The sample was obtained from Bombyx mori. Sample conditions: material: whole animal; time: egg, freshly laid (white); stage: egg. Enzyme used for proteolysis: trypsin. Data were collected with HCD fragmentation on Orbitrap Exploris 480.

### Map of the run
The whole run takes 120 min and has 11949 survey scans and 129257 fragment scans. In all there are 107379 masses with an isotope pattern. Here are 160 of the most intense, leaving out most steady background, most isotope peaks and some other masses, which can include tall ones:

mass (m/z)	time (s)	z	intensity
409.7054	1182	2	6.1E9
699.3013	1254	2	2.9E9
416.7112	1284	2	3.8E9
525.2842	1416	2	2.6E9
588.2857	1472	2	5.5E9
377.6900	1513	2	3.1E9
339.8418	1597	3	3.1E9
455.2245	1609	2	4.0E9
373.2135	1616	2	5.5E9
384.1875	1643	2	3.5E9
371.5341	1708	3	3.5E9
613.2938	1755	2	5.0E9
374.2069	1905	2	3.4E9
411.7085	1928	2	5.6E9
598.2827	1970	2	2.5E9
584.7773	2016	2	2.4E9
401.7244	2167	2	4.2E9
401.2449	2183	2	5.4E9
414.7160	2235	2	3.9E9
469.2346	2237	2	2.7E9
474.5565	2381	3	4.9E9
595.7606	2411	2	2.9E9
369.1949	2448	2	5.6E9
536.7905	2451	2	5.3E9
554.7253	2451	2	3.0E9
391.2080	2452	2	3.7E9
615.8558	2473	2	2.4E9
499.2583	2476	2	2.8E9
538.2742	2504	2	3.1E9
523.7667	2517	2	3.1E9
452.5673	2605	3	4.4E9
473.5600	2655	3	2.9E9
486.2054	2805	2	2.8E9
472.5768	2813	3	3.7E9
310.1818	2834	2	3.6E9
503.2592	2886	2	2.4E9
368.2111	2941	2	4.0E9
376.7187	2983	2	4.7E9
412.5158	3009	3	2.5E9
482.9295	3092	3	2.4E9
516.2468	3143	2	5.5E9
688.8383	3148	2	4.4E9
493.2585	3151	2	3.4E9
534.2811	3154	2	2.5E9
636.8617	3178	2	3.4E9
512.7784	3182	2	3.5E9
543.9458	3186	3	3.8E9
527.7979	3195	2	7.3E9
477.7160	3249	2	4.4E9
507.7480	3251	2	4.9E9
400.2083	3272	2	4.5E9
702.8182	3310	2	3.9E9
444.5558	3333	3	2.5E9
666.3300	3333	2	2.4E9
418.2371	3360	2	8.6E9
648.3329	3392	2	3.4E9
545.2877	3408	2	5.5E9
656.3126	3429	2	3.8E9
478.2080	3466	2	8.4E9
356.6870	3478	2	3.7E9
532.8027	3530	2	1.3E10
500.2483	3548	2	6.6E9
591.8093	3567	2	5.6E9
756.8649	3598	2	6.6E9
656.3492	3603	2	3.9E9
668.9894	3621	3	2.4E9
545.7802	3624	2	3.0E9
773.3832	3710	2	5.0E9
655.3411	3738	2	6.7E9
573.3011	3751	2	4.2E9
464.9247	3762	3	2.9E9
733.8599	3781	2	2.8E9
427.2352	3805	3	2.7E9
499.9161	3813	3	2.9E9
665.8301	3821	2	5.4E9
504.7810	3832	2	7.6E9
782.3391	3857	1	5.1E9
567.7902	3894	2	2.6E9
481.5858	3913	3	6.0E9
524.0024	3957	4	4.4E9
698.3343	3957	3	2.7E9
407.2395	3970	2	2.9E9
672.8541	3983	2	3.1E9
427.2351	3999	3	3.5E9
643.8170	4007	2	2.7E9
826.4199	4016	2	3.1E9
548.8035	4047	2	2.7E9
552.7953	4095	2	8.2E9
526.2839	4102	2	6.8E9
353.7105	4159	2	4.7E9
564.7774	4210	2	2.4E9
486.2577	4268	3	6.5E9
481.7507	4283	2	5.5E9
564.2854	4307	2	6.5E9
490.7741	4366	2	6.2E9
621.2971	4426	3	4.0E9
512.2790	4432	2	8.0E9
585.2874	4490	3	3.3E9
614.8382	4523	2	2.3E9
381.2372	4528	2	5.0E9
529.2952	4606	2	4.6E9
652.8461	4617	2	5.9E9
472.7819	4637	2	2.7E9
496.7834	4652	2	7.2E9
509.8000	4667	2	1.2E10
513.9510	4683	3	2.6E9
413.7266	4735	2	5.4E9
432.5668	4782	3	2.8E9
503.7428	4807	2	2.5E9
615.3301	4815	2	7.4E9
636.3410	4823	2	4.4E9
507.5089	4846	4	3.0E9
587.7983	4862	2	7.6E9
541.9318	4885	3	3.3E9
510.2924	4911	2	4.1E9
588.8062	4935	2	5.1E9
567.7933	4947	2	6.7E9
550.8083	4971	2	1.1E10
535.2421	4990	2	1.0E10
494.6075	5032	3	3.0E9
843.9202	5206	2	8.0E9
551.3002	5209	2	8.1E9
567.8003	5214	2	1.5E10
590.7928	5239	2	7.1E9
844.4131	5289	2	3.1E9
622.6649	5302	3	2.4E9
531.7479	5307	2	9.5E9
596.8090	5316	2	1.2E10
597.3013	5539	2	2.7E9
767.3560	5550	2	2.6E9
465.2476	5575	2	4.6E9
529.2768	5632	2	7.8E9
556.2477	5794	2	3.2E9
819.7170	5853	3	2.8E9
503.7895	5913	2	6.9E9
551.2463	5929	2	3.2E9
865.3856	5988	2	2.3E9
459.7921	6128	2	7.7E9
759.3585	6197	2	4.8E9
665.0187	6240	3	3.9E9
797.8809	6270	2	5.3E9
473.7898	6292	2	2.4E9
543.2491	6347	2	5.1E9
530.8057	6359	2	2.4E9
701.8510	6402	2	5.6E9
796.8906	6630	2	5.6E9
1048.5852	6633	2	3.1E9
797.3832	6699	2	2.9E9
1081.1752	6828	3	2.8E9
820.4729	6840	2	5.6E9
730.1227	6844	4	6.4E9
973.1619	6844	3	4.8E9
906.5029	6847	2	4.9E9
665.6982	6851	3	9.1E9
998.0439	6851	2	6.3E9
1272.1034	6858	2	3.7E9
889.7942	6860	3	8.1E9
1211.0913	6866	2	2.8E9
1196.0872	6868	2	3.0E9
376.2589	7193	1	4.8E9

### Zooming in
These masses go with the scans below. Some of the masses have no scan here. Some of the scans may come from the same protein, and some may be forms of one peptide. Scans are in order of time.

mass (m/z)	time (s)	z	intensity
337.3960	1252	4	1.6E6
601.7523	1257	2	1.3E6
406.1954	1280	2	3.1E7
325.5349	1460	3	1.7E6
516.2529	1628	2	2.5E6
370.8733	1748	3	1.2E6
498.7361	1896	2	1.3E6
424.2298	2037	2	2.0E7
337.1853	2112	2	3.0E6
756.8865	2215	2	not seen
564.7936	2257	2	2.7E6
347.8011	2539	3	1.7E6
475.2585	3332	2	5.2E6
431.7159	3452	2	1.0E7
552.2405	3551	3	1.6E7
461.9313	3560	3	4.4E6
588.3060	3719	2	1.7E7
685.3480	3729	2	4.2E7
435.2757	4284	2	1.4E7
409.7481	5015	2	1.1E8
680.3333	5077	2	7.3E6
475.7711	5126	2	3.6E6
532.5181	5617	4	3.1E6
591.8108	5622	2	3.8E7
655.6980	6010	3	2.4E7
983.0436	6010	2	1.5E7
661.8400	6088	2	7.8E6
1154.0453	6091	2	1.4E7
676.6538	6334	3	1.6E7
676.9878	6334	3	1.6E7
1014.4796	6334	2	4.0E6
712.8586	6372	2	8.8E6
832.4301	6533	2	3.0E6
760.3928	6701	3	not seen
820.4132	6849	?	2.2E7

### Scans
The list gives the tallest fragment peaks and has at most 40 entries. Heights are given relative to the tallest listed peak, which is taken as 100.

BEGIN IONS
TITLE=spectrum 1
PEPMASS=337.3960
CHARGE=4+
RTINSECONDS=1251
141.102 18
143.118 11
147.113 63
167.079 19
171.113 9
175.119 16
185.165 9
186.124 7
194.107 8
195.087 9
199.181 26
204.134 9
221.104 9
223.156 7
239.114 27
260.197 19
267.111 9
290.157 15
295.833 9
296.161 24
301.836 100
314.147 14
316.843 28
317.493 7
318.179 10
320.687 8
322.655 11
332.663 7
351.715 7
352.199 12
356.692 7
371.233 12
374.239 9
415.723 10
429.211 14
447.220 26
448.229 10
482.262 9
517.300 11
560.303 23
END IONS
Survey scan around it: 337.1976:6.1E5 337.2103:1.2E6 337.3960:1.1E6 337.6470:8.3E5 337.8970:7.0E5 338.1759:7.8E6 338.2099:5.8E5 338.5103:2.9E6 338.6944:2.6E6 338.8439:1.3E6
Interpreted peaks: [(147.113, "y1 +K"), (332.663, "y5 2+")]
Best match: MQMYEHEHNK (confidence 60%)
From: Proteasome beta subunit (100101166, Q1HQ18), if the peptide is right

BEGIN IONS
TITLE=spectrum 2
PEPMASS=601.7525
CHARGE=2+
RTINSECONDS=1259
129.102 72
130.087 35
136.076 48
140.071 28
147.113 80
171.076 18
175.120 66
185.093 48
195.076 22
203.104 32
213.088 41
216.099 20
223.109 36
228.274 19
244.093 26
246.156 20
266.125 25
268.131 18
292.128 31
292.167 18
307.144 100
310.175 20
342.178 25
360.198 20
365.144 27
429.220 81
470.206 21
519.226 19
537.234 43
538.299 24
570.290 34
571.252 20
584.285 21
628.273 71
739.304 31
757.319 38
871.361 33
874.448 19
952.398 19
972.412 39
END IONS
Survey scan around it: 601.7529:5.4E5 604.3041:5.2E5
Interpreted peaks: [(147.113, "y1 +K"), (307.144, "y2 +C(cam)"), (470.206, "y3 +Y"), (571.252, "y4 +T"), (628.273, "y5 +G"), (757.319, "y6 +E"), (871.361, "y7 +N"), (972.412, "y8 +T"), (537.234, "y9 2+ +T"), (129.102, "y1-H2O"), (130.087, "y1-NH3"), (739.304, "y6-H2O"), (213.088, "b2-H2O"), (203.104, "a2"), (216.099, "internal-TN"), (244.093, "internal-NE"), (136.076, "imm Y")]
Best match: ETTNEGTYC(cam)K (confidence 99%)
From: Carboxylic ester hydrolase (A0A8R2QV72)

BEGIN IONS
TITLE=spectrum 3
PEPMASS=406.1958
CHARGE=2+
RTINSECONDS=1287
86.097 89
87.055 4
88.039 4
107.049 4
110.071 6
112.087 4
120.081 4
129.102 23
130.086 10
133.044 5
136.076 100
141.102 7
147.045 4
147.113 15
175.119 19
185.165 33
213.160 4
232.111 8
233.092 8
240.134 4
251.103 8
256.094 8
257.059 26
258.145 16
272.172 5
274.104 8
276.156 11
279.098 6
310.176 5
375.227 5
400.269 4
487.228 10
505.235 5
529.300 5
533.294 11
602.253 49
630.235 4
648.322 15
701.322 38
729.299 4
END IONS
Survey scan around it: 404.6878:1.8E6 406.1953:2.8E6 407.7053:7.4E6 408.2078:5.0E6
Interpreted peaks: [(147.113, "y1 +K"), (375.227, "y3 +EV"), (648.322, "y6 +SDA"), (251.103, "b2 +YS"), (129.102, "y1-H2O"), (130.086, "y1-NH3"), (233.092, "b2-H2O"), (256.094, "internal-SDA-H2O"), (274.104, "internal-SDA"), (88.039, "imm D"), (136.076, "imm Y")]
Best match: YSDAEVK (confidence 75%); alternatively YSDAVEK (confidence 10%)
The peaks leave doubt about the order of one residue pair.
From: Cytochrome P450 (101742493, A0A8R2C609), if the peptide is right

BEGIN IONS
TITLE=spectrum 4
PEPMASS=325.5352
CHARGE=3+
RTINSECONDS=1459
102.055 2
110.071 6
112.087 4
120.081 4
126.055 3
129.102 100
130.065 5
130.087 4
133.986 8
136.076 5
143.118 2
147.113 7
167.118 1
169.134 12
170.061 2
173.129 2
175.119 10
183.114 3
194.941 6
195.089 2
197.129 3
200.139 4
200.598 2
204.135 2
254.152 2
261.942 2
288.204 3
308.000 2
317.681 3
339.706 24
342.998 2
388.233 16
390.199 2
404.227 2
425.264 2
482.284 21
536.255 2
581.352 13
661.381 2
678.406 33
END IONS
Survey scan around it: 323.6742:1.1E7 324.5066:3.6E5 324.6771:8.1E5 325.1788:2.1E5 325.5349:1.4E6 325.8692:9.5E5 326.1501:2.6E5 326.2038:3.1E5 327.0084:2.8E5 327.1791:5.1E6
Interpreted peaks: [(175.119, "y1 +R"), (288.204, "y2 +L"), (425.264, "y3 +H"), (482.284, "y4 +G"), (581.352, "y5 +V"), (678.406, "y6 +P"), (339.706, "y6 2+"), (388.233, "y7 2+ +P"), (200.139, "b2 +AK"), (661.381, "y6-NH3"), (183.114, "b2-NH3"), (169.134, "internal-PV-CO"), (195.089, "internal-GH"), (197.129, "internal-PV"), (254.152, "internal-PVG"), (110.071, "imm H"), (112.087, "imm R-NH3")]
Best match: AKPPVGHLR (confidence 99%)
From: Carboxylic ester hydrolase (A0A8R2QV72)

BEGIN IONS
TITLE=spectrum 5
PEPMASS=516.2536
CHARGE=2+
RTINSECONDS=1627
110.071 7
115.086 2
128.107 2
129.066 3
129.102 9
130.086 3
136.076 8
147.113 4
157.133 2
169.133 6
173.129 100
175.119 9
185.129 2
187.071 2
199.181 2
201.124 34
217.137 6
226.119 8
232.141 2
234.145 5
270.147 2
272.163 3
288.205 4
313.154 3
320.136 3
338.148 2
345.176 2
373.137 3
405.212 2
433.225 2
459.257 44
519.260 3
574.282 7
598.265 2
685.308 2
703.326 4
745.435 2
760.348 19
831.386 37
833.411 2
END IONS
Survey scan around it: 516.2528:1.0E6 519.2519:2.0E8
Interpreted peaks: [(147.113, "y1 +K"), (234.145, "y2 +S"), (459.257, "y4 +PQ"), (574.282, "y5 +D"), (703.326, "y6 +E"), (760.348, "y7 +G"), (831.386, "y8 +A"), (201.124, "b2 +SL"), (272.163, "b3 +A"), (129.102, "y1-H2O"), (130.086, "y1-NH3"), (345.176, "y3-NH3"), (173.129, "a2"), (129.066, "internal-AG"), (157.133, "internal-LA-CO"), (185.129, "internal-LA"), (187.071, "internal-GE"), (226.119, "internal-PQ"), (313.154, "internal-PQS"), (373.137, "internal-AGED")]
Best match: SLAGEDPQSK (confidence 99%)
From: Carboxylic ester hydrolase (A0A8R2QV72)

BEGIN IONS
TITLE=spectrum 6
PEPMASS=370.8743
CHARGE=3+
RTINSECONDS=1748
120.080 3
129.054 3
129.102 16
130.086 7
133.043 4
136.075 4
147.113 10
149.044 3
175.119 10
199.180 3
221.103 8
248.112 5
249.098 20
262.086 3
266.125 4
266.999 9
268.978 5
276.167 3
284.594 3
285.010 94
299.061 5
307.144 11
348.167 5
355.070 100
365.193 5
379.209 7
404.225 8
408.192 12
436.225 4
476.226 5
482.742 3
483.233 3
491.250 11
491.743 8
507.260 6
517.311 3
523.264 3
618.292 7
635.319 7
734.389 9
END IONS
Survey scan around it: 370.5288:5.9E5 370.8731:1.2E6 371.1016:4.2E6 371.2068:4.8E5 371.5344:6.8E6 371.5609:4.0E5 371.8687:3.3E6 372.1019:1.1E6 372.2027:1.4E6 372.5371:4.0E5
Interpreted peaks: [(175.119, "y1 +R"), (276.167, "y2 +T"), (404.225, "y3 +Q"), (517.311, "y4 +I"), (266.125, "b3 +AGH"), (523.264, "b6 +SAV"), (248.112, "b3-H2O"), (365.193, "parent-NH3 3+")]
Best match: AGHSAVAIQTR (confidence 90%)
From: Host cell factor Kelch-repeats domain-containing protein (101746972, A0A8R1WHD7)
Probable co-eluting peptide: IQHVQVTC(cam)K [z=3] - y1 147.113, y2 307.144, b3 379.209, y3 408.192, y4 507.260, y5 635.319, y6 734.389

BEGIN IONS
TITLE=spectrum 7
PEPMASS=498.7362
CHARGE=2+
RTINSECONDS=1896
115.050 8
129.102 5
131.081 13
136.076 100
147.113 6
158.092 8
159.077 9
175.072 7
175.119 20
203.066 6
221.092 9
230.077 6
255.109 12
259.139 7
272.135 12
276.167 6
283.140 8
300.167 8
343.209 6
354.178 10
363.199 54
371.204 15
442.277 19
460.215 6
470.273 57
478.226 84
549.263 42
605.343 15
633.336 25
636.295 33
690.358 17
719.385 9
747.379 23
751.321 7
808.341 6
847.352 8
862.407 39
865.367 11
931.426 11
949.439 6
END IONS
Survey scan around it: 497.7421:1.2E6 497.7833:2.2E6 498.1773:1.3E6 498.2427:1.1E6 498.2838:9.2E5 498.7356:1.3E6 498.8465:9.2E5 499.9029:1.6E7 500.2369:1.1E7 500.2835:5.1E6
Interpreted peaks: [(147.113, "y1 +K"), (221.092, "b2 +YG"), (129.102, "y1-H2O"), (136.076, "imm Y")]
Best match: YGTDIQDGK (confidence 90%)
From: Farnesyl pyrophosphate synthase (BmFPS, Q95P28)
Probable co-eluting peptide: DRVVYGGNSADSTR [z=3] - y1 175.119, b2 272.135, y2 276.167, y3 363.199, b3 371.204, b4 470.273, y4 478.226, y5 549.263, b5 633.336, y6 636.295, b6 690.358, b7 747.379

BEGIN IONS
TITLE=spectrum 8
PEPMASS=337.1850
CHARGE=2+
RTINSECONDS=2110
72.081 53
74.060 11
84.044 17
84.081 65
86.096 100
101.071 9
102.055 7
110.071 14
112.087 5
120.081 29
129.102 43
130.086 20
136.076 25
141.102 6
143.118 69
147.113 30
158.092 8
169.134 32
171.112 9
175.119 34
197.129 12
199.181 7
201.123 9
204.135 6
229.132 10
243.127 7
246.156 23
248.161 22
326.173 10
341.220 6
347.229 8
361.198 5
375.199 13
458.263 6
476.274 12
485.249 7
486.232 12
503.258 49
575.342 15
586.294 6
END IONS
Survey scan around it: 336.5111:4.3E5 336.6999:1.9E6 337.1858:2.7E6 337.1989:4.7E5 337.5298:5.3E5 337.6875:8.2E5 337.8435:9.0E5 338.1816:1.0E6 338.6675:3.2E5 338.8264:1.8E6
Interpreted peaks: [(175.119, "y1 +R"), (246.156, "y2 +A"), (375.199, "y3 +E"), (503.258, "y5 +AG"), (171.112, "b2 +AV"), (158.092, "y1-NH3"), (229.132, "y2-NH3"), (485.249, "y5-H2O"), (486.232, "y5-NH3"), (243.127, "y5-H2O 2+"), (143.118, "a2"), (72.081, "imm V"), (84.044, "imm E-H2O"), (102.055, "imm E"), (112.087, "imm R-NH3")]
Best match: AVAGEAR (confidence 60%)
From: AAA+ ATPase domain-containing protein (A0A8R2HPH1), if the peptide is right

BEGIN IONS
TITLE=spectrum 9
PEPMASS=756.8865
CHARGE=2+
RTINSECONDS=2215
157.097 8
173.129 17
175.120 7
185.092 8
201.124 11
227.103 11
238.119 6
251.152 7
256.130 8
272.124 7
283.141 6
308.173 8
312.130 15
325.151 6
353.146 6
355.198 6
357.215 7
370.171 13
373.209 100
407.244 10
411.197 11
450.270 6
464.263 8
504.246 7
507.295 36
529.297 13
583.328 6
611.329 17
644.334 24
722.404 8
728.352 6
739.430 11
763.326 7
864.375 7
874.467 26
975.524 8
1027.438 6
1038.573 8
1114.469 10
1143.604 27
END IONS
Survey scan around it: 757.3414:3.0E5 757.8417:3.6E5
Interpreted peaks: [(874.467, "y8"), (1143.604, "y11 +PAT"), (185.092, "b2 +SP"), (256.130, "b3 +A"), (370.171, "b4 +N"), (238.119, "b3-H2O"), (353.146, "b4-NH3"), (157.097, "a2"), (272.124, "internal-PSS"), (283.141, "internal-PAN")]
Best match: SPANPATPSSSQQIK (confidence 90%)
From: Host cell factor Kelch-repeats domain-containing protein (101746972, A0A8R1WHD7)

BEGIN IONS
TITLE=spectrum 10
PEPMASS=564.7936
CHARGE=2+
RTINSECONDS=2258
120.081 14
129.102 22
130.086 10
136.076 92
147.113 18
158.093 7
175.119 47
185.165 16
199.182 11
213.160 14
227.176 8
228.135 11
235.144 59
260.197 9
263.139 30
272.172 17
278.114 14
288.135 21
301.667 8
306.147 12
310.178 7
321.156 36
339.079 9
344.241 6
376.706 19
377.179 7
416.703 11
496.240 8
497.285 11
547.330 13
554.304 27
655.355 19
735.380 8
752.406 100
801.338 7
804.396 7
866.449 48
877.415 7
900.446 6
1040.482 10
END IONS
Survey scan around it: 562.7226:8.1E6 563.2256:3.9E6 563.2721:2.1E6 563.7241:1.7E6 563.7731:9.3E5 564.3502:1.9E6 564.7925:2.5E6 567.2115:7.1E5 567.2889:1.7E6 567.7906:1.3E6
Interpreted peaks: [(175.119, "y1 +R"), (272.172, "y2 +P"), (497.285, "y4 +PQ"), (554.304, "y5 +G"), (655.355, "y6 +T"), (752.406, "y7 +P"), (376.706, "y7 2+"), (866.449, "y8 +N"), (263.139, "b2 +VY"), (377.179, "b3 +N"), (158.093, "y1-NH3"), (735.380, "y7-NH3"), (235.144, "a2"), (278.114, "internal-YN"), (136.076, "imm Y")]
Best match: VYNPTGPQPR (confidence 99%)
From: Host cell factor Kelch-repeats domain-containing protein (101746972, A0A8R1WHD7)

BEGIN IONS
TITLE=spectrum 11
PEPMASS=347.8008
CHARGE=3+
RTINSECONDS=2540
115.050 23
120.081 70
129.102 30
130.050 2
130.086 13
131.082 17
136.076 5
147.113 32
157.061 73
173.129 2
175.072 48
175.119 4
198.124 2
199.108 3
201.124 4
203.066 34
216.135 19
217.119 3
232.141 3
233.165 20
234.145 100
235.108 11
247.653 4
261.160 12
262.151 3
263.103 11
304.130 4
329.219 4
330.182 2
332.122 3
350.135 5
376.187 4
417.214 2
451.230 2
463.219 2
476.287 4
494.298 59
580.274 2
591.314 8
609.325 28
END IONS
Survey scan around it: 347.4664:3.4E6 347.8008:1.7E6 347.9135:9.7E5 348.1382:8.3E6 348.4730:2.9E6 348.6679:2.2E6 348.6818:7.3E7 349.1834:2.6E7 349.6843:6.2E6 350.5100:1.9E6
Interpreted peaks: nothing assigned
Best match: unknown

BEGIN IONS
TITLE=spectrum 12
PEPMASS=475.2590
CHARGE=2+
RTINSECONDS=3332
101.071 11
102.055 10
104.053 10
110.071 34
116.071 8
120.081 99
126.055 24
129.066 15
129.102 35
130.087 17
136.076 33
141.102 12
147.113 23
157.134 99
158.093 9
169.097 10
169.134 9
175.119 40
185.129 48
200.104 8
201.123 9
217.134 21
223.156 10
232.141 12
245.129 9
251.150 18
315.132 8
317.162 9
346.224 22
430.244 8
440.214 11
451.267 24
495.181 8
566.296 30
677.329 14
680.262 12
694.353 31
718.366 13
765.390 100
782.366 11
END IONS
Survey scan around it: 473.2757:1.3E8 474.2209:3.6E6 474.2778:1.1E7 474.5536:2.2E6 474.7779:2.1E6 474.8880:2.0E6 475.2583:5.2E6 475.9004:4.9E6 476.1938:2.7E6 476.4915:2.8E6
Interpreted peaks: [(175.119, "y1 +R"), (451.267, "y3 +LY"), (566.296, "y4 +D"), (694.353, "y5 +Q"), (765.390, "y6 +A"), (185.129, "b2 +AL"), (158.093, "y1-NH3"), (677.329, "y5-NH3"), (157.134, "a2"), (200.104, "internal-AQ"), (315.132, "internal-AQD"), (101.071, "imm Q"), (136.076, "imm Y")]
Best match: ALAQDLYR (confidence 99%)
From: glutamine--fructose-6-phosphate transaminase (isomerizing) (101743496, A0A8R2ALC1)

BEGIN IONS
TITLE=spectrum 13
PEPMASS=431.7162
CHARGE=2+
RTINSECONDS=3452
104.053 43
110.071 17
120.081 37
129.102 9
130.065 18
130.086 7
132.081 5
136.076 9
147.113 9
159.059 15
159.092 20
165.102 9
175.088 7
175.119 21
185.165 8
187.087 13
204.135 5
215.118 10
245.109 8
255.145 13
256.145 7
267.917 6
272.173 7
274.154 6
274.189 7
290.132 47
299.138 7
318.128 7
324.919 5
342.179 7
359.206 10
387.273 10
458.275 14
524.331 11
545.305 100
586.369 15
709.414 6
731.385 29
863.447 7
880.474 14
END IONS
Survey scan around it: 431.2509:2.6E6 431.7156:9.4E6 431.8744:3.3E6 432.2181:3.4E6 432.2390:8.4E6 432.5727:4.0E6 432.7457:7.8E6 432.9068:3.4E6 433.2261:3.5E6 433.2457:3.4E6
Interpreted peaks: [(175.119, "y1 +R"), (272.173, "y2 +P"), (359.206, "y3 +S"), (458.275, "y4 +V"), (545.305, "y5 +S"), (731.385, "y6 +W"), (318.128, "b2 +MW"), (255.145, "y2-NH3"), (342.179, "y3-NH3"), (290.132, "a2"), (104.053, "imm M"), (159.092, "imm W")]
Best match: MWSVSPR (confidence 99%)
From: Serine/threonine-protein phosphatase (Q1HPV3)

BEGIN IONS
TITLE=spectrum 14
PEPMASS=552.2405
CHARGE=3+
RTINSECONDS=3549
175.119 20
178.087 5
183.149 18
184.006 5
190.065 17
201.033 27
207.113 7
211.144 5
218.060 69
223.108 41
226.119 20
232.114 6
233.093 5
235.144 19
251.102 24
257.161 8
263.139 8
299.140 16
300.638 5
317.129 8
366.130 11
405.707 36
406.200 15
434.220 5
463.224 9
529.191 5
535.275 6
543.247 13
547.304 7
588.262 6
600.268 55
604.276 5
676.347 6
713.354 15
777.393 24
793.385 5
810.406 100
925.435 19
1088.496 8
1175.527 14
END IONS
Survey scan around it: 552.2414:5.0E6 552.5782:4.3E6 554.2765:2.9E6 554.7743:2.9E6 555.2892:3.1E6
Interpreted peaks: [(175.119, "y1 +R"), (543.247, "y4 +HC(cam)A"), (600.268, "y5 +G"), (300.638, "y5 2+"), (713.354, "y6 +I"), (810.406, "y7 +P"), (405.707, "y7 2+"), (925.435, "y8 +D"), (463.224, "y8 2+"), (1088.496, "y9 +Y"), (1175.527, "y10 +S"), (588.262, "y10 2+"), (218.060, "b2 +GC(cam)"), (317.129, "b3 +V"), (793.385, "y7-NH3"), (190.065, "a2"), (183.149, "internal-PI-CO"), (211.144, "internal-PI"), (223.108, "internal-YS-CO"), (233.093, "internal-YS-H2O"), (235.144, "internal-VY-CO"), (251.102, "internal-YS"), (263.139, "internal-VY"), (366.130, "internal-SYD"), (529.191, "internal-YSYD")]
Best match: GC(cam)VYSYDPIGHC(cam)AR (confidence 99%)
From: Proteasome beta subunit (100101166, Q1HQ18)
Probable co-eluting peptide: YYTELVC(cam)R [z=2] - y3 434.220, y4 547.304, y5 676.347, y6 777.393

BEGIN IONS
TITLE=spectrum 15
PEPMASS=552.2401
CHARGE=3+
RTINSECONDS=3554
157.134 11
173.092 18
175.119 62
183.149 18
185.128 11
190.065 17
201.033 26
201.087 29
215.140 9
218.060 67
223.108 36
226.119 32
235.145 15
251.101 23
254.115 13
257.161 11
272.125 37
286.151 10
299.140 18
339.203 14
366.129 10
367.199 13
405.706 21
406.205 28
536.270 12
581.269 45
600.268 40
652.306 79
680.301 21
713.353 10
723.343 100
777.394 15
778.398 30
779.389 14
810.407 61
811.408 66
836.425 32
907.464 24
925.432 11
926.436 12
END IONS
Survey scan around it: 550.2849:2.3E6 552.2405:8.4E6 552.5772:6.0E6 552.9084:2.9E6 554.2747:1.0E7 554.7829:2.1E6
Same precursor as scan 14 and at about the same time. Recurring here: scan 14's b2, y1, y5, y6, y7, y7 2+ and y8.
Interpreted peaks: [(175.119, "y1 +R"), (272.125, "y4 2+ +HC(cam)A"), (600.268, "y5 +G"), (713.353, "y6 +I"), (810.407, "y7 +P"), (405.706, "y7 2+"), (925.432, "y8 +D"), (218.060, "b2 +GC(cam)"), (190.065, "a2"), (366.129, "internal-SYD"), (926.436, "y8 isotope")]
Best match: GC(cam)VYSYDPIGHC(cam)AR (confidence 99%)
From: Proteasome beta subunit (100101166, Q1HQ18)

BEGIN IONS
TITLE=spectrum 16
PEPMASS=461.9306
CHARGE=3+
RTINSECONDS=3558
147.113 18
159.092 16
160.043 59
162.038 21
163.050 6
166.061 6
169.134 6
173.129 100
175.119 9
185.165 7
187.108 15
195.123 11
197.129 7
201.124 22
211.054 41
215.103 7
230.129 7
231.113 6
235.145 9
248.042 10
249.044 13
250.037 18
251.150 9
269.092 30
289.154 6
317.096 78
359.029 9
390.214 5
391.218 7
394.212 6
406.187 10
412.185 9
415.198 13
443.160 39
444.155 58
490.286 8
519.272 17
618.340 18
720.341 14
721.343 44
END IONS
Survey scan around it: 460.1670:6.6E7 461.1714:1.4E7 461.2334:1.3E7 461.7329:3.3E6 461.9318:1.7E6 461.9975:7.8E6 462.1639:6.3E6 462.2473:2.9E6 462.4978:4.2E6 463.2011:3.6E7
Interpreted peaks: [(175.119, "y1 +R"), (406.187, "y3 +AC(cam)"), (519.272, "y4 +I"), (618.340, "y5 +V"), (197.129, "b4-NH3 2+")]
Best match: LKPANEIVIAC(cam)R (confidence 70%)
From: Carboxylic ester hydrolase (A0A8R2QV72), if the peptide is right

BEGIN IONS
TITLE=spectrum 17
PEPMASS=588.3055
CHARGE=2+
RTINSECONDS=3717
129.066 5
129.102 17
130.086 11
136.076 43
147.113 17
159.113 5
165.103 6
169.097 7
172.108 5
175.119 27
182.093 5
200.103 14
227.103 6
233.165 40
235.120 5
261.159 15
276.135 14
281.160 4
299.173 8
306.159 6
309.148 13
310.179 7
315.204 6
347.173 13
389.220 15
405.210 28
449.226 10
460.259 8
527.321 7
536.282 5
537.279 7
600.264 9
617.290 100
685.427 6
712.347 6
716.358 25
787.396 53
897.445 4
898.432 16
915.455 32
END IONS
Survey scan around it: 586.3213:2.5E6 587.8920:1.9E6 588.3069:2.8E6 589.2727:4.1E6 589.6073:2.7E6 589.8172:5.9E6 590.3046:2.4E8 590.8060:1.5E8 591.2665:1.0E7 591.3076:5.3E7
Interpreted peaks: [(175.119, "y1 +R"), (405.210, "y3 +TE"), (617.290, "y5 +PD"), (309.148, "y5 2+"), (716.358, "y6 +V"), (787.396, "y7 +A"), (915.455, "y8 +Q"), (261.159, "b2 +LF"), (389.220, "b3 +Q"), (460.259, "b4 +A"), (600.264, "y5-NH3"), (897.445, "y8-H2O"), (898.432, "y8-NH3"), (449.226, "y8-H2O 2+"), (233.165, "a2"), (172.108, "internal-QA-CO"), (200.103, "internal-QA"), (276.135, "internal-FQ"), (299.173, "internal-QAV"), (347.173, "internal-FQA")]
Best match: LFQAVPDTER (confidence 99%)
From: Serine/threonine-protein phosphatase (Q1HPV3)

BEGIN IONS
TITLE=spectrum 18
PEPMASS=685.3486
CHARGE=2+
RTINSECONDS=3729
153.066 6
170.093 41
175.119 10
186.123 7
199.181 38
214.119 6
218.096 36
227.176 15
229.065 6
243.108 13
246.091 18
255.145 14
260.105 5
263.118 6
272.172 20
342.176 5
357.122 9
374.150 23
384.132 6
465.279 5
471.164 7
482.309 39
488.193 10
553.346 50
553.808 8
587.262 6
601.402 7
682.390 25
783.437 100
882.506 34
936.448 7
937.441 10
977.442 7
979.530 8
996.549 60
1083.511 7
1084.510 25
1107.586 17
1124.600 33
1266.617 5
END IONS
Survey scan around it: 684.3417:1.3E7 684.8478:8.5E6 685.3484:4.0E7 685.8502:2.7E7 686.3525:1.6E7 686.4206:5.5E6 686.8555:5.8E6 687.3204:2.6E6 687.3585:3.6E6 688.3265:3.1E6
Interpreted peaks: [(175.119, "y1 +R"), (272.172, "y2 +P"), (482.309, "y4 +PL"), (553.346, "y5 +A"), (682.390, "y6 +E"), (783.437, "y7 +T"), (882.506, "y8 +V"), (996.549, "y9 +N"), (1124.600, "y10 +Q"), (246.091, "b2 +NM"), (374.150, "b3 +Q"), (488.193, "b4 +N"), (587.262, "b5 +V"), (255.145, "y2-NH3"), (465.279, "y4-NH3"), (979.530, "y9-NH3"), (1107.586, "y10-NH3"), (229.065, "b2-NH3"), (357.122, "b3-NH3"), (471.164, "b4-NH3"), (218.096, "a2"), (186.123, "internal-NV-CO"), (214.119, "internal-NV"), (243.108, "internal-QN"), (260.105, "internal-MQ"), (342.176, "internal-QNV")]
Best match: NMQNVTEAPLPR (confidence 99%)
From: Proteasome beta subunit (100101166, Q1HQ18)

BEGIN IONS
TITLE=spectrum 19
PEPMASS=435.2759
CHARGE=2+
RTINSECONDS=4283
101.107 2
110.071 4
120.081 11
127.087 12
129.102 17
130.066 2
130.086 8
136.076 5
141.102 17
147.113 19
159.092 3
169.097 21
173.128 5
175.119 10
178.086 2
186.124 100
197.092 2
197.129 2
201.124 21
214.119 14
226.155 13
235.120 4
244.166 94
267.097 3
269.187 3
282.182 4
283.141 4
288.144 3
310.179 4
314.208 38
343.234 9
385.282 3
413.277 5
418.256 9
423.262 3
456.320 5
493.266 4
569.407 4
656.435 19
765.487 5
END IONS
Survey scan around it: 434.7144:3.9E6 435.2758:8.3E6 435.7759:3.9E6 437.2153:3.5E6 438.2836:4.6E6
Interpreted peaks: [(147.113, "y1 +K"), (244.166, "y2 +P"), (343.234, "y3 +V"), (456.320, "y4 +L"), (569.407, "y5 +L"), (656.435, "y6 +S"), (214.119, "b2 +NV"), (129.102, "y1-H2O"), (130.086, "y1-NH3"), (226.155, "y2-H2O"), (197.092, "b2-NH3"), (283.141, "b3-H2O"), (186.124, "a2"), (173.128, "internal-SL-CO"), (197.129, "internal-VP"), (201.124, "internal-SL"), (314.208, "internal-SLL"), (413.277, "internal-VSLL"), (101.107, "imm K")]
Best match: NVSLLVPK (confidence 99%)
From: Carboxylic ester hydrolase (A0A8R2QV72)

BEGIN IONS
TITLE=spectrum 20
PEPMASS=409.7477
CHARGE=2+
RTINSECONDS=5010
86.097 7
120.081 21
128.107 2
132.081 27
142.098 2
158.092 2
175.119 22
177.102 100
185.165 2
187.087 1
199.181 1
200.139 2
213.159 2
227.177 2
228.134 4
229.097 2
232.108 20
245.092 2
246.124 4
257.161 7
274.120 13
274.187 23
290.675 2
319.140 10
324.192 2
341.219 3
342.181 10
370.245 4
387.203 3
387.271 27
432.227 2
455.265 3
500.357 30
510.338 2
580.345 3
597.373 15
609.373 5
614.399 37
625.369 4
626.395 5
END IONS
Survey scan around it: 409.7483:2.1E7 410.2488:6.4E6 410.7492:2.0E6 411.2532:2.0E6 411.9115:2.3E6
Interpreted peaks: [(175.119, "y1 +R"), (274.187, "y2 +V"), (387.271, "y3 +L"), (228.134, "b2 +LN"), (432.227, "b4 +FG"), (158.092, "y1-NH3"), (257.161, "y2-NH3"), (370.245, "y3-NH3"), (200.139, "a2"), (319.140, "internal-NFG"), (86.097, "imm L/I"), (120.081, "imm F")]
Best match: LNFGLVR (confidence 45%)
From: Helicase SKI2W (A0A8R2C5H9), if the peptide is right

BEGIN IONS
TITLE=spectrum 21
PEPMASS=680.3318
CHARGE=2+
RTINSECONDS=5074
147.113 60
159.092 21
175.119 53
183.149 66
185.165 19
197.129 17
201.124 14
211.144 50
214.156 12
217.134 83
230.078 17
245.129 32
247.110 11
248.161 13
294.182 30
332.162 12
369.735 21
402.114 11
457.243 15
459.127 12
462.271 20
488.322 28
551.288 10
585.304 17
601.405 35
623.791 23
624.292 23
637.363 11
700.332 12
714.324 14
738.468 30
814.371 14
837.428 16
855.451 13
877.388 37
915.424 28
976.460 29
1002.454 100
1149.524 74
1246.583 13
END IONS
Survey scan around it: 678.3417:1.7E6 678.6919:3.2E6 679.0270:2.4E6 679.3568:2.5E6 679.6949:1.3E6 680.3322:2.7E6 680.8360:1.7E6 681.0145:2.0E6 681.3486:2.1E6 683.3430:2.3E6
Interpreted peaks: [(147.113, "y1 +K"), (294.182, "y2 +F"), (457.243, "y3 +Y"), (585.304, "y4 +Q"), (700.332, "y5 +D"), (814.371, "y6 +N"), (915.424, "y7 +T"), (1002.454, "y8 +S"), (1149.524, "y9 +F"), (1246.583, "y10 +P"), (623.791, "y10 2+"), (211.144, "b2 +LP"), (183.149, "a2"), (217.134, "internal-PF-CO"), (230.078, "internal-ND"), (245.129, "internal-PF"), (332.162, "internal-PFS"), (624.292, "y10 2+ isotope")]
Best match: LPFSTNDQYFK (confidence 99%)
From: xanthine dehydrogenase (692757, Q17250)

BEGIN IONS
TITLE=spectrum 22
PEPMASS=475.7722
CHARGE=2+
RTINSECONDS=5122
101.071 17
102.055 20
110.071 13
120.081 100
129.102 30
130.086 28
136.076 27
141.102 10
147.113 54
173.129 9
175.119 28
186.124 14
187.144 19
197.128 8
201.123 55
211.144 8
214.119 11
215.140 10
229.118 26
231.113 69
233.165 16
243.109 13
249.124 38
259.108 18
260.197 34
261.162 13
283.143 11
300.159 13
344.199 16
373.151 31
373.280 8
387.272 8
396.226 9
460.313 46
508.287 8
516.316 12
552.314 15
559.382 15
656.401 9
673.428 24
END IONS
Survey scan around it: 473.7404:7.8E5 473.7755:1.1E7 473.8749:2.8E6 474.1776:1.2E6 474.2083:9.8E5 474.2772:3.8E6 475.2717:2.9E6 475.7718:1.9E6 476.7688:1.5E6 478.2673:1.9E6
Interpreted peaks: [(147.113, "y1 +K"), (260.197, "y2 +L"), (373.280, "y3 +L"), (460.313, "y4 +S"), (559.382, "y5 +V"), (673.428, "y6 +N"), (129.102, "y1-H2O"), (130.086, "y1-NH3"), (656.401, "y6-NH3"), (259.108, "b2-H2O"), (373.151, "b3-H2O"), (102.055, "a1"), (249.124, "a2"), (173.129, "internal-SL-CO"), (186.124, "internal-NV-CO"), (201.123, "internal-SL"), (214.119, "internal-NV"), (120.081, "imm F")]
Best match: EFNVSLLK isolated at M+1 (confidence 99%)
From: xanthine dehydrogenase (692757, Q17250)

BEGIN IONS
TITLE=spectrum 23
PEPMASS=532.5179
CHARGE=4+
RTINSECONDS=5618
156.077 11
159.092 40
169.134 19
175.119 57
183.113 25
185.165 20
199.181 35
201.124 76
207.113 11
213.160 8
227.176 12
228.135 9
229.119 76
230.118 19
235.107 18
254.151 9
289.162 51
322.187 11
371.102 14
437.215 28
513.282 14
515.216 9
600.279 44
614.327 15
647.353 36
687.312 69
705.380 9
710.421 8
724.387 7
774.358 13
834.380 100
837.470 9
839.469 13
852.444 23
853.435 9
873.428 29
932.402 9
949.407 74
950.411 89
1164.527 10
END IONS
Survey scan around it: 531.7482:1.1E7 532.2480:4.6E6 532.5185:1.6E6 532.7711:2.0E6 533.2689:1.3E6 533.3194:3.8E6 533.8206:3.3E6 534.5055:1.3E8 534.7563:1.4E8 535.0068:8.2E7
Interpreted peaks: nothing assigned
Best match: no confident match
Several fragments fit a peptide of similar m/z: IDFSYFDR [z=2] - y1 175.119, b2 229.119, y3 437.215, y4 600.279, y5 687.312, y6 834.380, y7 949.407

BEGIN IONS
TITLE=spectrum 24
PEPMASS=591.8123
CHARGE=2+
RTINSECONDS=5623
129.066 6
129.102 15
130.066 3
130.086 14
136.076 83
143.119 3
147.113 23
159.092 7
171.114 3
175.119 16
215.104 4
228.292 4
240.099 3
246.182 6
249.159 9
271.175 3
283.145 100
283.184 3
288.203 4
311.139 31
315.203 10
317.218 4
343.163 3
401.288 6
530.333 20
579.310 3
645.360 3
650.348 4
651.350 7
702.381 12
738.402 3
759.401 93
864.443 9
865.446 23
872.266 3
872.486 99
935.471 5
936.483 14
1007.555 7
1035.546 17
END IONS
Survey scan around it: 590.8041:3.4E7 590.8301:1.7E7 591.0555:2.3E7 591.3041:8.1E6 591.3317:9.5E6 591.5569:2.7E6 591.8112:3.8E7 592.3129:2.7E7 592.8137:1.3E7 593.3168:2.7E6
Interpreted peaks: [(175.119, "y1 +R"), (288.203, "y2 +L"), (401.288, "y3 +L"), (530.333, "y4 +E"), (645.360, "y5 +D"), (702.381, "y6 +G"), (759.401, "y7 +G"), (872.486, "y8 +L"), (1035.546, "y9 +Y"), (311.139, "b2 +FY"), (271.175, "y2-NH3"), (283.145, "a2"), (143.119, "internal-LG-CO"), (171.114, "internal-LG"), (343.163, "internal-LGGD"), (136.076, "imm Y")]
Best match: FYLGGDELLR (confidence 99%)
From: Carboxylic ester hydrolase (A0A8R2QV72)

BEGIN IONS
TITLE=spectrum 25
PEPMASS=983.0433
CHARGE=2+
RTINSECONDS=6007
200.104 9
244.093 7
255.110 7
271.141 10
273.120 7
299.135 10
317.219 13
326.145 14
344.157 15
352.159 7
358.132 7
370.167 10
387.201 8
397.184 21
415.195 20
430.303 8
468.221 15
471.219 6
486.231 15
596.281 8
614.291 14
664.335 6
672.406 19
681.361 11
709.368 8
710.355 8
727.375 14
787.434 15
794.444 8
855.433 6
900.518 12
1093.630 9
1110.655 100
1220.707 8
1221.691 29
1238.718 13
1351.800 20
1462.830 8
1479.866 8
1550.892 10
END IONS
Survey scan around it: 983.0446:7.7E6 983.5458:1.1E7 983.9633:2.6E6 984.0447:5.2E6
Interpreted peaks: [(317.219, "y3 +GLK"), (430.303, "y4 +I"), (672.406, "y6 +NQ"), (787.434, "y7 +D"), (900.518, "y8 +L"), (1110.655, "y10 +PL"), (1238.718, "y11 +Q"), (1351.800, "y12 +L"), (1479.866, "y13 +Q"), (1550.892, "y14 +A"), (273.120, "b4"), (344.157, "b5 +A"), (415.195, "b6 +A"), (486.231, "b7 +A"), (614.291, "b8 +Q"), (727.375, "b9 +L"), (855.433, "b10 +Q"), (1093.630, "y10-NH3"), (1220.707, "y11-H2O"), (1221.691, "y11-NH3"), (1462.830, "y13-NH3"), (255.110, "b4-H2O"), (326.145, "b5-H2O"), (397.184, "b6-H2O"), (468.221, "b7-H2O"), (596.281, "b8-H2O"), (709.368, "b9-H2O"), (710.355, "b9-NH3"), (387.201, "a6"), (200.104, "internal-AQ"), (271.141, "internal-AAQ"), (471.219, "internal-LDNQ"), (681.361, "internal-PLLDNQ")]
Best match: AGGSAAAQLQPLLDNQIGLK (confidence 99%)
From: Proteasome beta subunit (100101166, Q1HQ18)

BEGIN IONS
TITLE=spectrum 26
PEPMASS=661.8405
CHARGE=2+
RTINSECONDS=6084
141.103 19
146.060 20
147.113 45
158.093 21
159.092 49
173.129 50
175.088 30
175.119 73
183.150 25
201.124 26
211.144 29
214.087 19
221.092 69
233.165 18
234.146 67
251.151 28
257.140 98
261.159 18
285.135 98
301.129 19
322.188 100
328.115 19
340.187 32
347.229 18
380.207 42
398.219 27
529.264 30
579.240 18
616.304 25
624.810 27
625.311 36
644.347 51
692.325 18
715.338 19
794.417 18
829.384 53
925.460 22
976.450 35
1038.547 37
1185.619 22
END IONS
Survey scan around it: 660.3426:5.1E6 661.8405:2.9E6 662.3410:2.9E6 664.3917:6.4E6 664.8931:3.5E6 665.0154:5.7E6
Interpreted peaks: [(147.113, "y1 +K"), (234.146, "y2 +S"), (347.229, "y3 +I"), (794.417, "y6 +WNF"), (925.460, "y7 +M"), (1038.547, "y8 +I"), (1185.619, "y9 +F"), (285.135, "b2 +HF"), (398.219, "b3 +I"), (529.264, "b4 +M"), (715.338, "b5 +W"), (829.384, "b6 +N"), (976.450, "b7 +F"), (380.207, "b3-H2O"), (257.140, "a2"), (173.129, "internal-IS-CO"), (201.124, "internal-IS"), (233.165, "internal-FI-CO"), (261.159, "internal-FI"), (301.129, "internal-WN"), (579.240, "internal-MWNF"), (159.092, "imm W")]
Best match: HFIMWNFISK (confidence 99%)
From: ATP synthase subunit a (ATPase6, Q9MID8)

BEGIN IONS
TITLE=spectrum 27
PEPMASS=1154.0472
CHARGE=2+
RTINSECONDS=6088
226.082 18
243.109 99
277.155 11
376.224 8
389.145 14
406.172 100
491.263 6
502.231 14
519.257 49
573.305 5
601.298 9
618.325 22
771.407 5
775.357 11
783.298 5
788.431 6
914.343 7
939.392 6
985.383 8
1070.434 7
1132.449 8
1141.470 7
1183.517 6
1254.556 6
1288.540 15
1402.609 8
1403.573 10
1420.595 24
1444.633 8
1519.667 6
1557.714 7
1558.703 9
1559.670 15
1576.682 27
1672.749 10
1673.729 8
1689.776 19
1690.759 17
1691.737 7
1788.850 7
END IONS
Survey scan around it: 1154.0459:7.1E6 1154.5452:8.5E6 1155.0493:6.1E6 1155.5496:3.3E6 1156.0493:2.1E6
Interpreted peaks: nothing assigned
Best match: no reliable match

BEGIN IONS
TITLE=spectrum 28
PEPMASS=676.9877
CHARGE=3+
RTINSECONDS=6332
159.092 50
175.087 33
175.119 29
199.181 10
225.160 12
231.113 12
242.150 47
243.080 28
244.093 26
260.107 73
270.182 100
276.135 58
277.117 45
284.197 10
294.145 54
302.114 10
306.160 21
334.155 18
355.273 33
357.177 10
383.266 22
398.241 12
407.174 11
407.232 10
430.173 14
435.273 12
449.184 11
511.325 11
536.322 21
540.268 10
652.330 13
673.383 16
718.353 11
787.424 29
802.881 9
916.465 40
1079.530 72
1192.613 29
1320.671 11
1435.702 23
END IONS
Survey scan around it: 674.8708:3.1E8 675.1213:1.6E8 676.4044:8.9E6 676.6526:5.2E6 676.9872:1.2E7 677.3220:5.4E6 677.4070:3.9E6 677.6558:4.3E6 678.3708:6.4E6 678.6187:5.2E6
Interpreted peaks: [(175.119, "y1 +R"), (435.273, "y3 +FL"), (536.322, "y4 +T"), (673.383, "y5 +H"), (787.424, "y6 +N"), (916.465, "y7 +E"), (1079.530, "y8 +Y"), (540.268, "y8 2+"), (1192.613, "y9 +L"), (1320.671, "y10 +Q"), (1435.702, "y11 +D"), (718.353, "y11 2+"), (260.107, "b2 +MQ"), (407.174, "b3 +F"), (652.330, "y10-NH3 2+"), (802.881, "y12-NH3 2+"), (243.080, "b2-NH3"), (242.150, "internal-QL"), (244.093, "internal-DQ"), (276.135, "internal-QF"), (302.114, "internal-WD"), (306.160, "internal-FW-CO"), (334.155, "internal-FW"), (357.177, "internal-DQL"), (430.173, "internal-WDQ"), (449.184, "internal-FWD"), (159.092, "imm W")]
Best match: MQFWDQLYENHTFLR isolated at M+1 (confidence 99%)
From: Carboxylic ester hydrolase (A0A8R2QV72)

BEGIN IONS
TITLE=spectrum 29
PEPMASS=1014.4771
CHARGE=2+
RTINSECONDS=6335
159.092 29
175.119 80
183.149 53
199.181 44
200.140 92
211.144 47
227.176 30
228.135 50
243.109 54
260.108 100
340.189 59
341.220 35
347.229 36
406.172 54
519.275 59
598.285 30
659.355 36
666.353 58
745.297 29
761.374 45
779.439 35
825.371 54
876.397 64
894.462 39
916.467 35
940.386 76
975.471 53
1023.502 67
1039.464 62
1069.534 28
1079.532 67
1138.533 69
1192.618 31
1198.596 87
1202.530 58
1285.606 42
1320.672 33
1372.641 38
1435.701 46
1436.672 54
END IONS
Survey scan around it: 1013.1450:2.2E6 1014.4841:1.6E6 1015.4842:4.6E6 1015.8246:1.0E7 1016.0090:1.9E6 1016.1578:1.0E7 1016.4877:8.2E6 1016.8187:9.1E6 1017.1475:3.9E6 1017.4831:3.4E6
Interpreted peaks: [(175.119, "y1 +R"), (916.467, "y7"), (1079.532, "y8 +Y"), (1192.618, "y9 +L"), (1320.672, "y10 +Q"), (1435.701, "y11 +D"), (260.108, "b2 +MQ"), (159.092, "imm W")]
Best match: MQFWDQLYENHTFLR (confidence 99%)
From: Carboxylic ester hydrolase (A0A8R2QV72)

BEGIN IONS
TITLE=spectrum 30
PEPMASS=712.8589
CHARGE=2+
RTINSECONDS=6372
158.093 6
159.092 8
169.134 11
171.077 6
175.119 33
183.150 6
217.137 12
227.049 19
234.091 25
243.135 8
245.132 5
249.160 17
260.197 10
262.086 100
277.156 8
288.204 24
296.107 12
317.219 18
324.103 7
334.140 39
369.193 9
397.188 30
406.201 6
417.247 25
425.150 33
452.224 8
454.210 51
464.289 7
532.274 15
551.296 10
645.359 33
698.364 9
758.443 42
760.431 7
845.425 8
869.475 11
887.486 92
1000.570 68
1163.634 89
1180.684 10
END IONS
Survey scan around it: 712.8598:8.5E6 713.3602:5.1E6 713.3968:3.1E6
Interpreted peaks: [(175.119, "y1 +R"), (288.204, "y2 +L"), (417.247, "y3 +E"), (532.274, "y4 +D"), (645.359, "y5 +I"), (758.443, "y6 +I"), (887.486, "y7 +E"), (1000.570, "y8 +I"), (1163.634, "y9 +Y"), (262.086, "b2 +TC(cam)"), (425.150, "b3 +Y"), (158.093, "y1-NH3"), (869.475, "y7-H2O"), (234.091, "a2"), (243.135, "internal-IE"), (249.160, "internal-YI-CO"), (277.156, "internal-YI"), (296.107, "internal-C(cam)Y-CO"), (324.103, "internal-C(cam)Y"), (406.201, "internal-YIE")]
Best match: TC(cam)YIEIIDELR (confidence 99%)
From: Carboxylic ester hydrolase (A0A8R2QV72)

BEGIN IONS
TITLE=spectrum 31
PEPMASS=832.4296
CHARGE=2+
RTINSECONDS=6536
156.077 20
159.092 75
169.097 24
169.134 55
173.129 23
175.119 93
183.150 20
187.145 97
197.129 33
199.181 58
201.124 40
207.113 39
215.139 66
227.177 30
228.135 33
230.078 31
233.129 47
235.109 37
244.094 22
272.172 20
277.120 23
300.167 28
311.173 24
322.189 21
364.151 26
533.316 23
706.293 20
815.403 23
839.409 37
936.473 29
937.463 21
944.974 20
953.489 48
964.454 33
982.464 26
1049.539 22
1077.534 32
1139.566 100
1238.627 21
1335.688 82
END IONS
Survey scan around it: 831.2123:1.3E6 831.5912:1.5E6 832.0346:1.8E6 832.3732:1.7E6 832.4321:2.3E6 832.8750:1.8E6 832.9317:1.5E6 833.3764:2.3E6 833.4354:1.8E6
Interpreted peaks: [(175.119, "y1 +R"), (322.189, "y2 +F"), (1139.566, "y8"), (1238.627, "y9 +V"), (1335.688, "y10 +P"), (215.139, "b2 +TL"), (953.489, "b8"), (197.129, "b2-H2O"), (311.173, "b3-H2O"), (187.145, "a2"), (228.135, "internal-LN"), (277.120, "internal-EF"), (159.092, "imm W")]
Best match: TLNPVWNQEFIFR (confidence 90%)
From: HECT-type E3 ubiquitin transferase (A0A8R2C6D1)

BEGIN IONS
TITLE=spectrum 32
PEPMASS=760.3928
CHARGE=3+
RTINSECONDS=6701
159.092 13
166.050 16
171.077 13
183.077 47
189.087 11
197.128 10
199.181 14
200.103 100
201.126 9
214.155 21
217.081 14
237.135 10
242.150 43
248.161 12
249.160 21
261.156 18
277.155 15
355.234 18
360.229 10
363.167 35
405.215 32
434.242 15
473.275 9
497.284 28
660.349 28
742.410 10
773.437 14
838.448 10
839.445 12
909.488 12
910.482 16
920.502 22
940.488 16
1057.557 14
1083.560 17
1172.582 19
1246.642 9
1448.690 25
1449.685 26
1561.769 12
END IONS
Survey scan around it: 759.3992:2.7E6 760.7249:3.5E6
Interpreted peaks: [(261.156, "y2 +NK"), (360.229, "y3 +V"), (497.284, "y4 +H"), (660.349, "y5 +Y"), (773.437, "y6 +L"), (920.502, "y7 +F"), (1083.560, "y8 +Y"), (1448.690, "y11 +SDY"), (1561.769, "y12 +I"), (200.103, "b2 +AQ"), (363.167, "b3 +Y"), (183.077, "b2-NH3"), (201.126, "internal-IS"), (214.155, "internal-LQ-CO"), (237.135, "internal-HV"), (242.150, "internal-LQ"), (249.160, "internal-YL-CO"), (277.155, "internal-YL"), (355.234, "internal-LQL"), (405.215, "internal-QYL"), (1449.685, "y11 isotope")]
Best match: AQYLQLISDYYFLYHVNK isolated at M+1 (confidence 99%)
From: Carboxylic ester hydrolase (A0A8R2QV72)

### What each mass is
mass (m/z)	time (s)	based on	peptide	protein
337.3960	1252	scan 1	MQMYEHEHNK (uncertain)	Proteasome beta subunit (Q1HQ18), if the peptide is right
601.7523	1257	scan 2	ETTNEGTYC(cam)K	Carboxylic ester hydrolase (A0A8R2QV72)
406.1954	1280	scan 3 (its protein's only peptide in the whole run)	YSDAEVK (uncertain)	Cytochrome P450 (A0A8R2C609), if the peptide is right (rests on one peptide)
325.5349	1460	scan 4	AKPPVGHLR	Carboxylic ester hydrolase (A0A8R2QV72)
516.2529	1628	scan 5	SLAGEDPQSK	Carboxylic ester hydrolase (A0A8R2QV72)
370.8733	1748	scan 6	AGHSAVAIQTR	Host cell factor Kelch-repeats domain-containing protein (A0A8R1WHD7)
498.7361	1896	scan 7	YGTDIQDGK	BmFPS
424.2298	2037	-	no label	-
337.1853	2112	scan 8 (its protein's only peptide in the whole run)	AVAGEAR (uncertain)	AAA+ ATPase domain-containing protein (A0A8R2HPH1), if the peptide is right (rests on one peptide)
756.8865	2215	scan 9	SPANPATPSSSQQIK	Host cell factor Kelch-repeats domain-containing protein (A0A8R1WHD7)
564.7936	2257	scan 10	VYNPTGPQPR	Host cell factor Kelch-repeats domain-containing protein (A0A8R1WHD7)
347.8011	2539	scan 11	no label	-
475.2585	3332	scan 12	ALAQDLYR	glutamine--fructose-6-phosphate transaminase (isomerizing) (A0A8R2ALC1)
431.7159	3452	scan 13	MWSVSPR	Serine/threonine-protein phosphatase (Q1HPV3)
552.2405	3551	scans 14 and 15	GC(cam)VYSYDPIGHC(cam)AR	Proteasome beta subunit (Q1HQ18)
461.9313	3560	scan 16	LKPANEIVIAC(cam)R (uncertain)	Carboxylic ester hydrolase (A0A8R2QV72), if the peptide is right
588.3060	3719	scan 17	LFQAVPDTER	Serine/threonine-protein phosphatase (Q1HPV3)
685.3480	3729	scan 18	NMQNVTEAPLPR	Proteasome beta subunit (Q1HQ18)
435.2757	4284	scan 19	NVSLLVPK	Carboxylic ester hydrolase (A0A8R2QV72)
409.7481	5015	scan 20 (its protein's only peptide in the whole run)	LNFGLVR (only a guess)	Helicase SKI2W (A0A8R2C5H9), if the peptide is right (rests on one peptide)
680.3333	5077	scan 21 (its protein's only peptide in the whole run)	LPFSTNDQYFK	xanthine dehydrogenase (Q17250) (rests on one peptide)
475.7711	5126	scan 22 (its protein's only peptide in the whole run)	EFNVSLLK isolated at M+1	xanthine dehydrogenase (Q17250) (rests on one peptide)
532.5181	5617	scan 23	no label	-
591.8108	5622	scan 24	FYLGGDELLR	Carboxylic ester hydrolase (A0A8R2QV72)
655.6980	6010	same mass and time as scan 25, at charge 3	AGGSAAAQLQPLLDNQIGLK	Proteasome beta subunit (Q1HQ18)
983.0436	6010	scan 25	AGGSAAAQLQPLLDNQIGLK	Proteasome beta subunit (Q1HQ18)
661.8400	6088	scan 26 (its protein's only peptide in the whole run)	HFIMWNFISK	ATPase6 (rests on one peptide)
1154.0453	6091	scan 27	no label	-
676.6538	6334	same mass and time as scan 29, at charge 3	MQFWDQLYENHTFLR	Carboxylic ester hydrolase (A0A8R2QV72)
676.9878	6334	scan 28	MQFWDQLYENHTFLR isolated at M+1	Carboxylic ester hydrolase (A0A8R2QV72)
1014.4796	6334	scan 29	MQFWDQLYENHTFLR	Carboxylic ester hydrolase (A0A8R2QV72)
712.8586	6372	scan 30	TC(cam)YIEIIDELR	Carboxylic ester hydrolase (A0A8R2QV72)
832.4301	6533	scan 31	TLNPVWNQEFIFR	HECT-type E3 ubiquitin transferase (A0A8R2C6D1)
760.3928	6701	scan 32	AQYLQLISDYYFLYHVNK isolated at M+1	Carboxylic ester hydrolase (A0A8R2QV72)
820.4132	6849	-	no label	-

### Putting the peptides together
- Scans 2, 4, 5, 19, 24, 28, 29, 30 and 32: 8 peptides of Carboxylic ester hydrolase (A0A8R2QV72). These scans cover residues 24-33, 40-48, 245-255, 347-364, 373-382, 387-404 and 532-546 of its 558 residues. Scan 16 may belong here too.
- Scans 6, 9 and 10: 3 peptides of Host cell factor Kelch-repeats domain-containing protein (101746972, A0A8R1WHD7). These scans cover residues 12-21, 313-323 and 499-513 of its 838 residues.
- Scans 13 and 17: 2 peptides of Serine/threonine-protein phosphatase (Q1HPV3). These scans cover residues 202-208 and 282-291 of its 303 residues.
- Scans 14, 15, 18 and 25: 3 peptides of Proteasome beta subunit (100101166, Q1HQ18). These scans cover residues 138-151 and 156-187 of its 232 residues. Scan 1 may belong here too.
- Scans 21 and 22: 2 peptides of xanthine dehydrogenase (692757, Q17250). These scans cover residues 420-430 and 1244-1251 of its 1335 residues.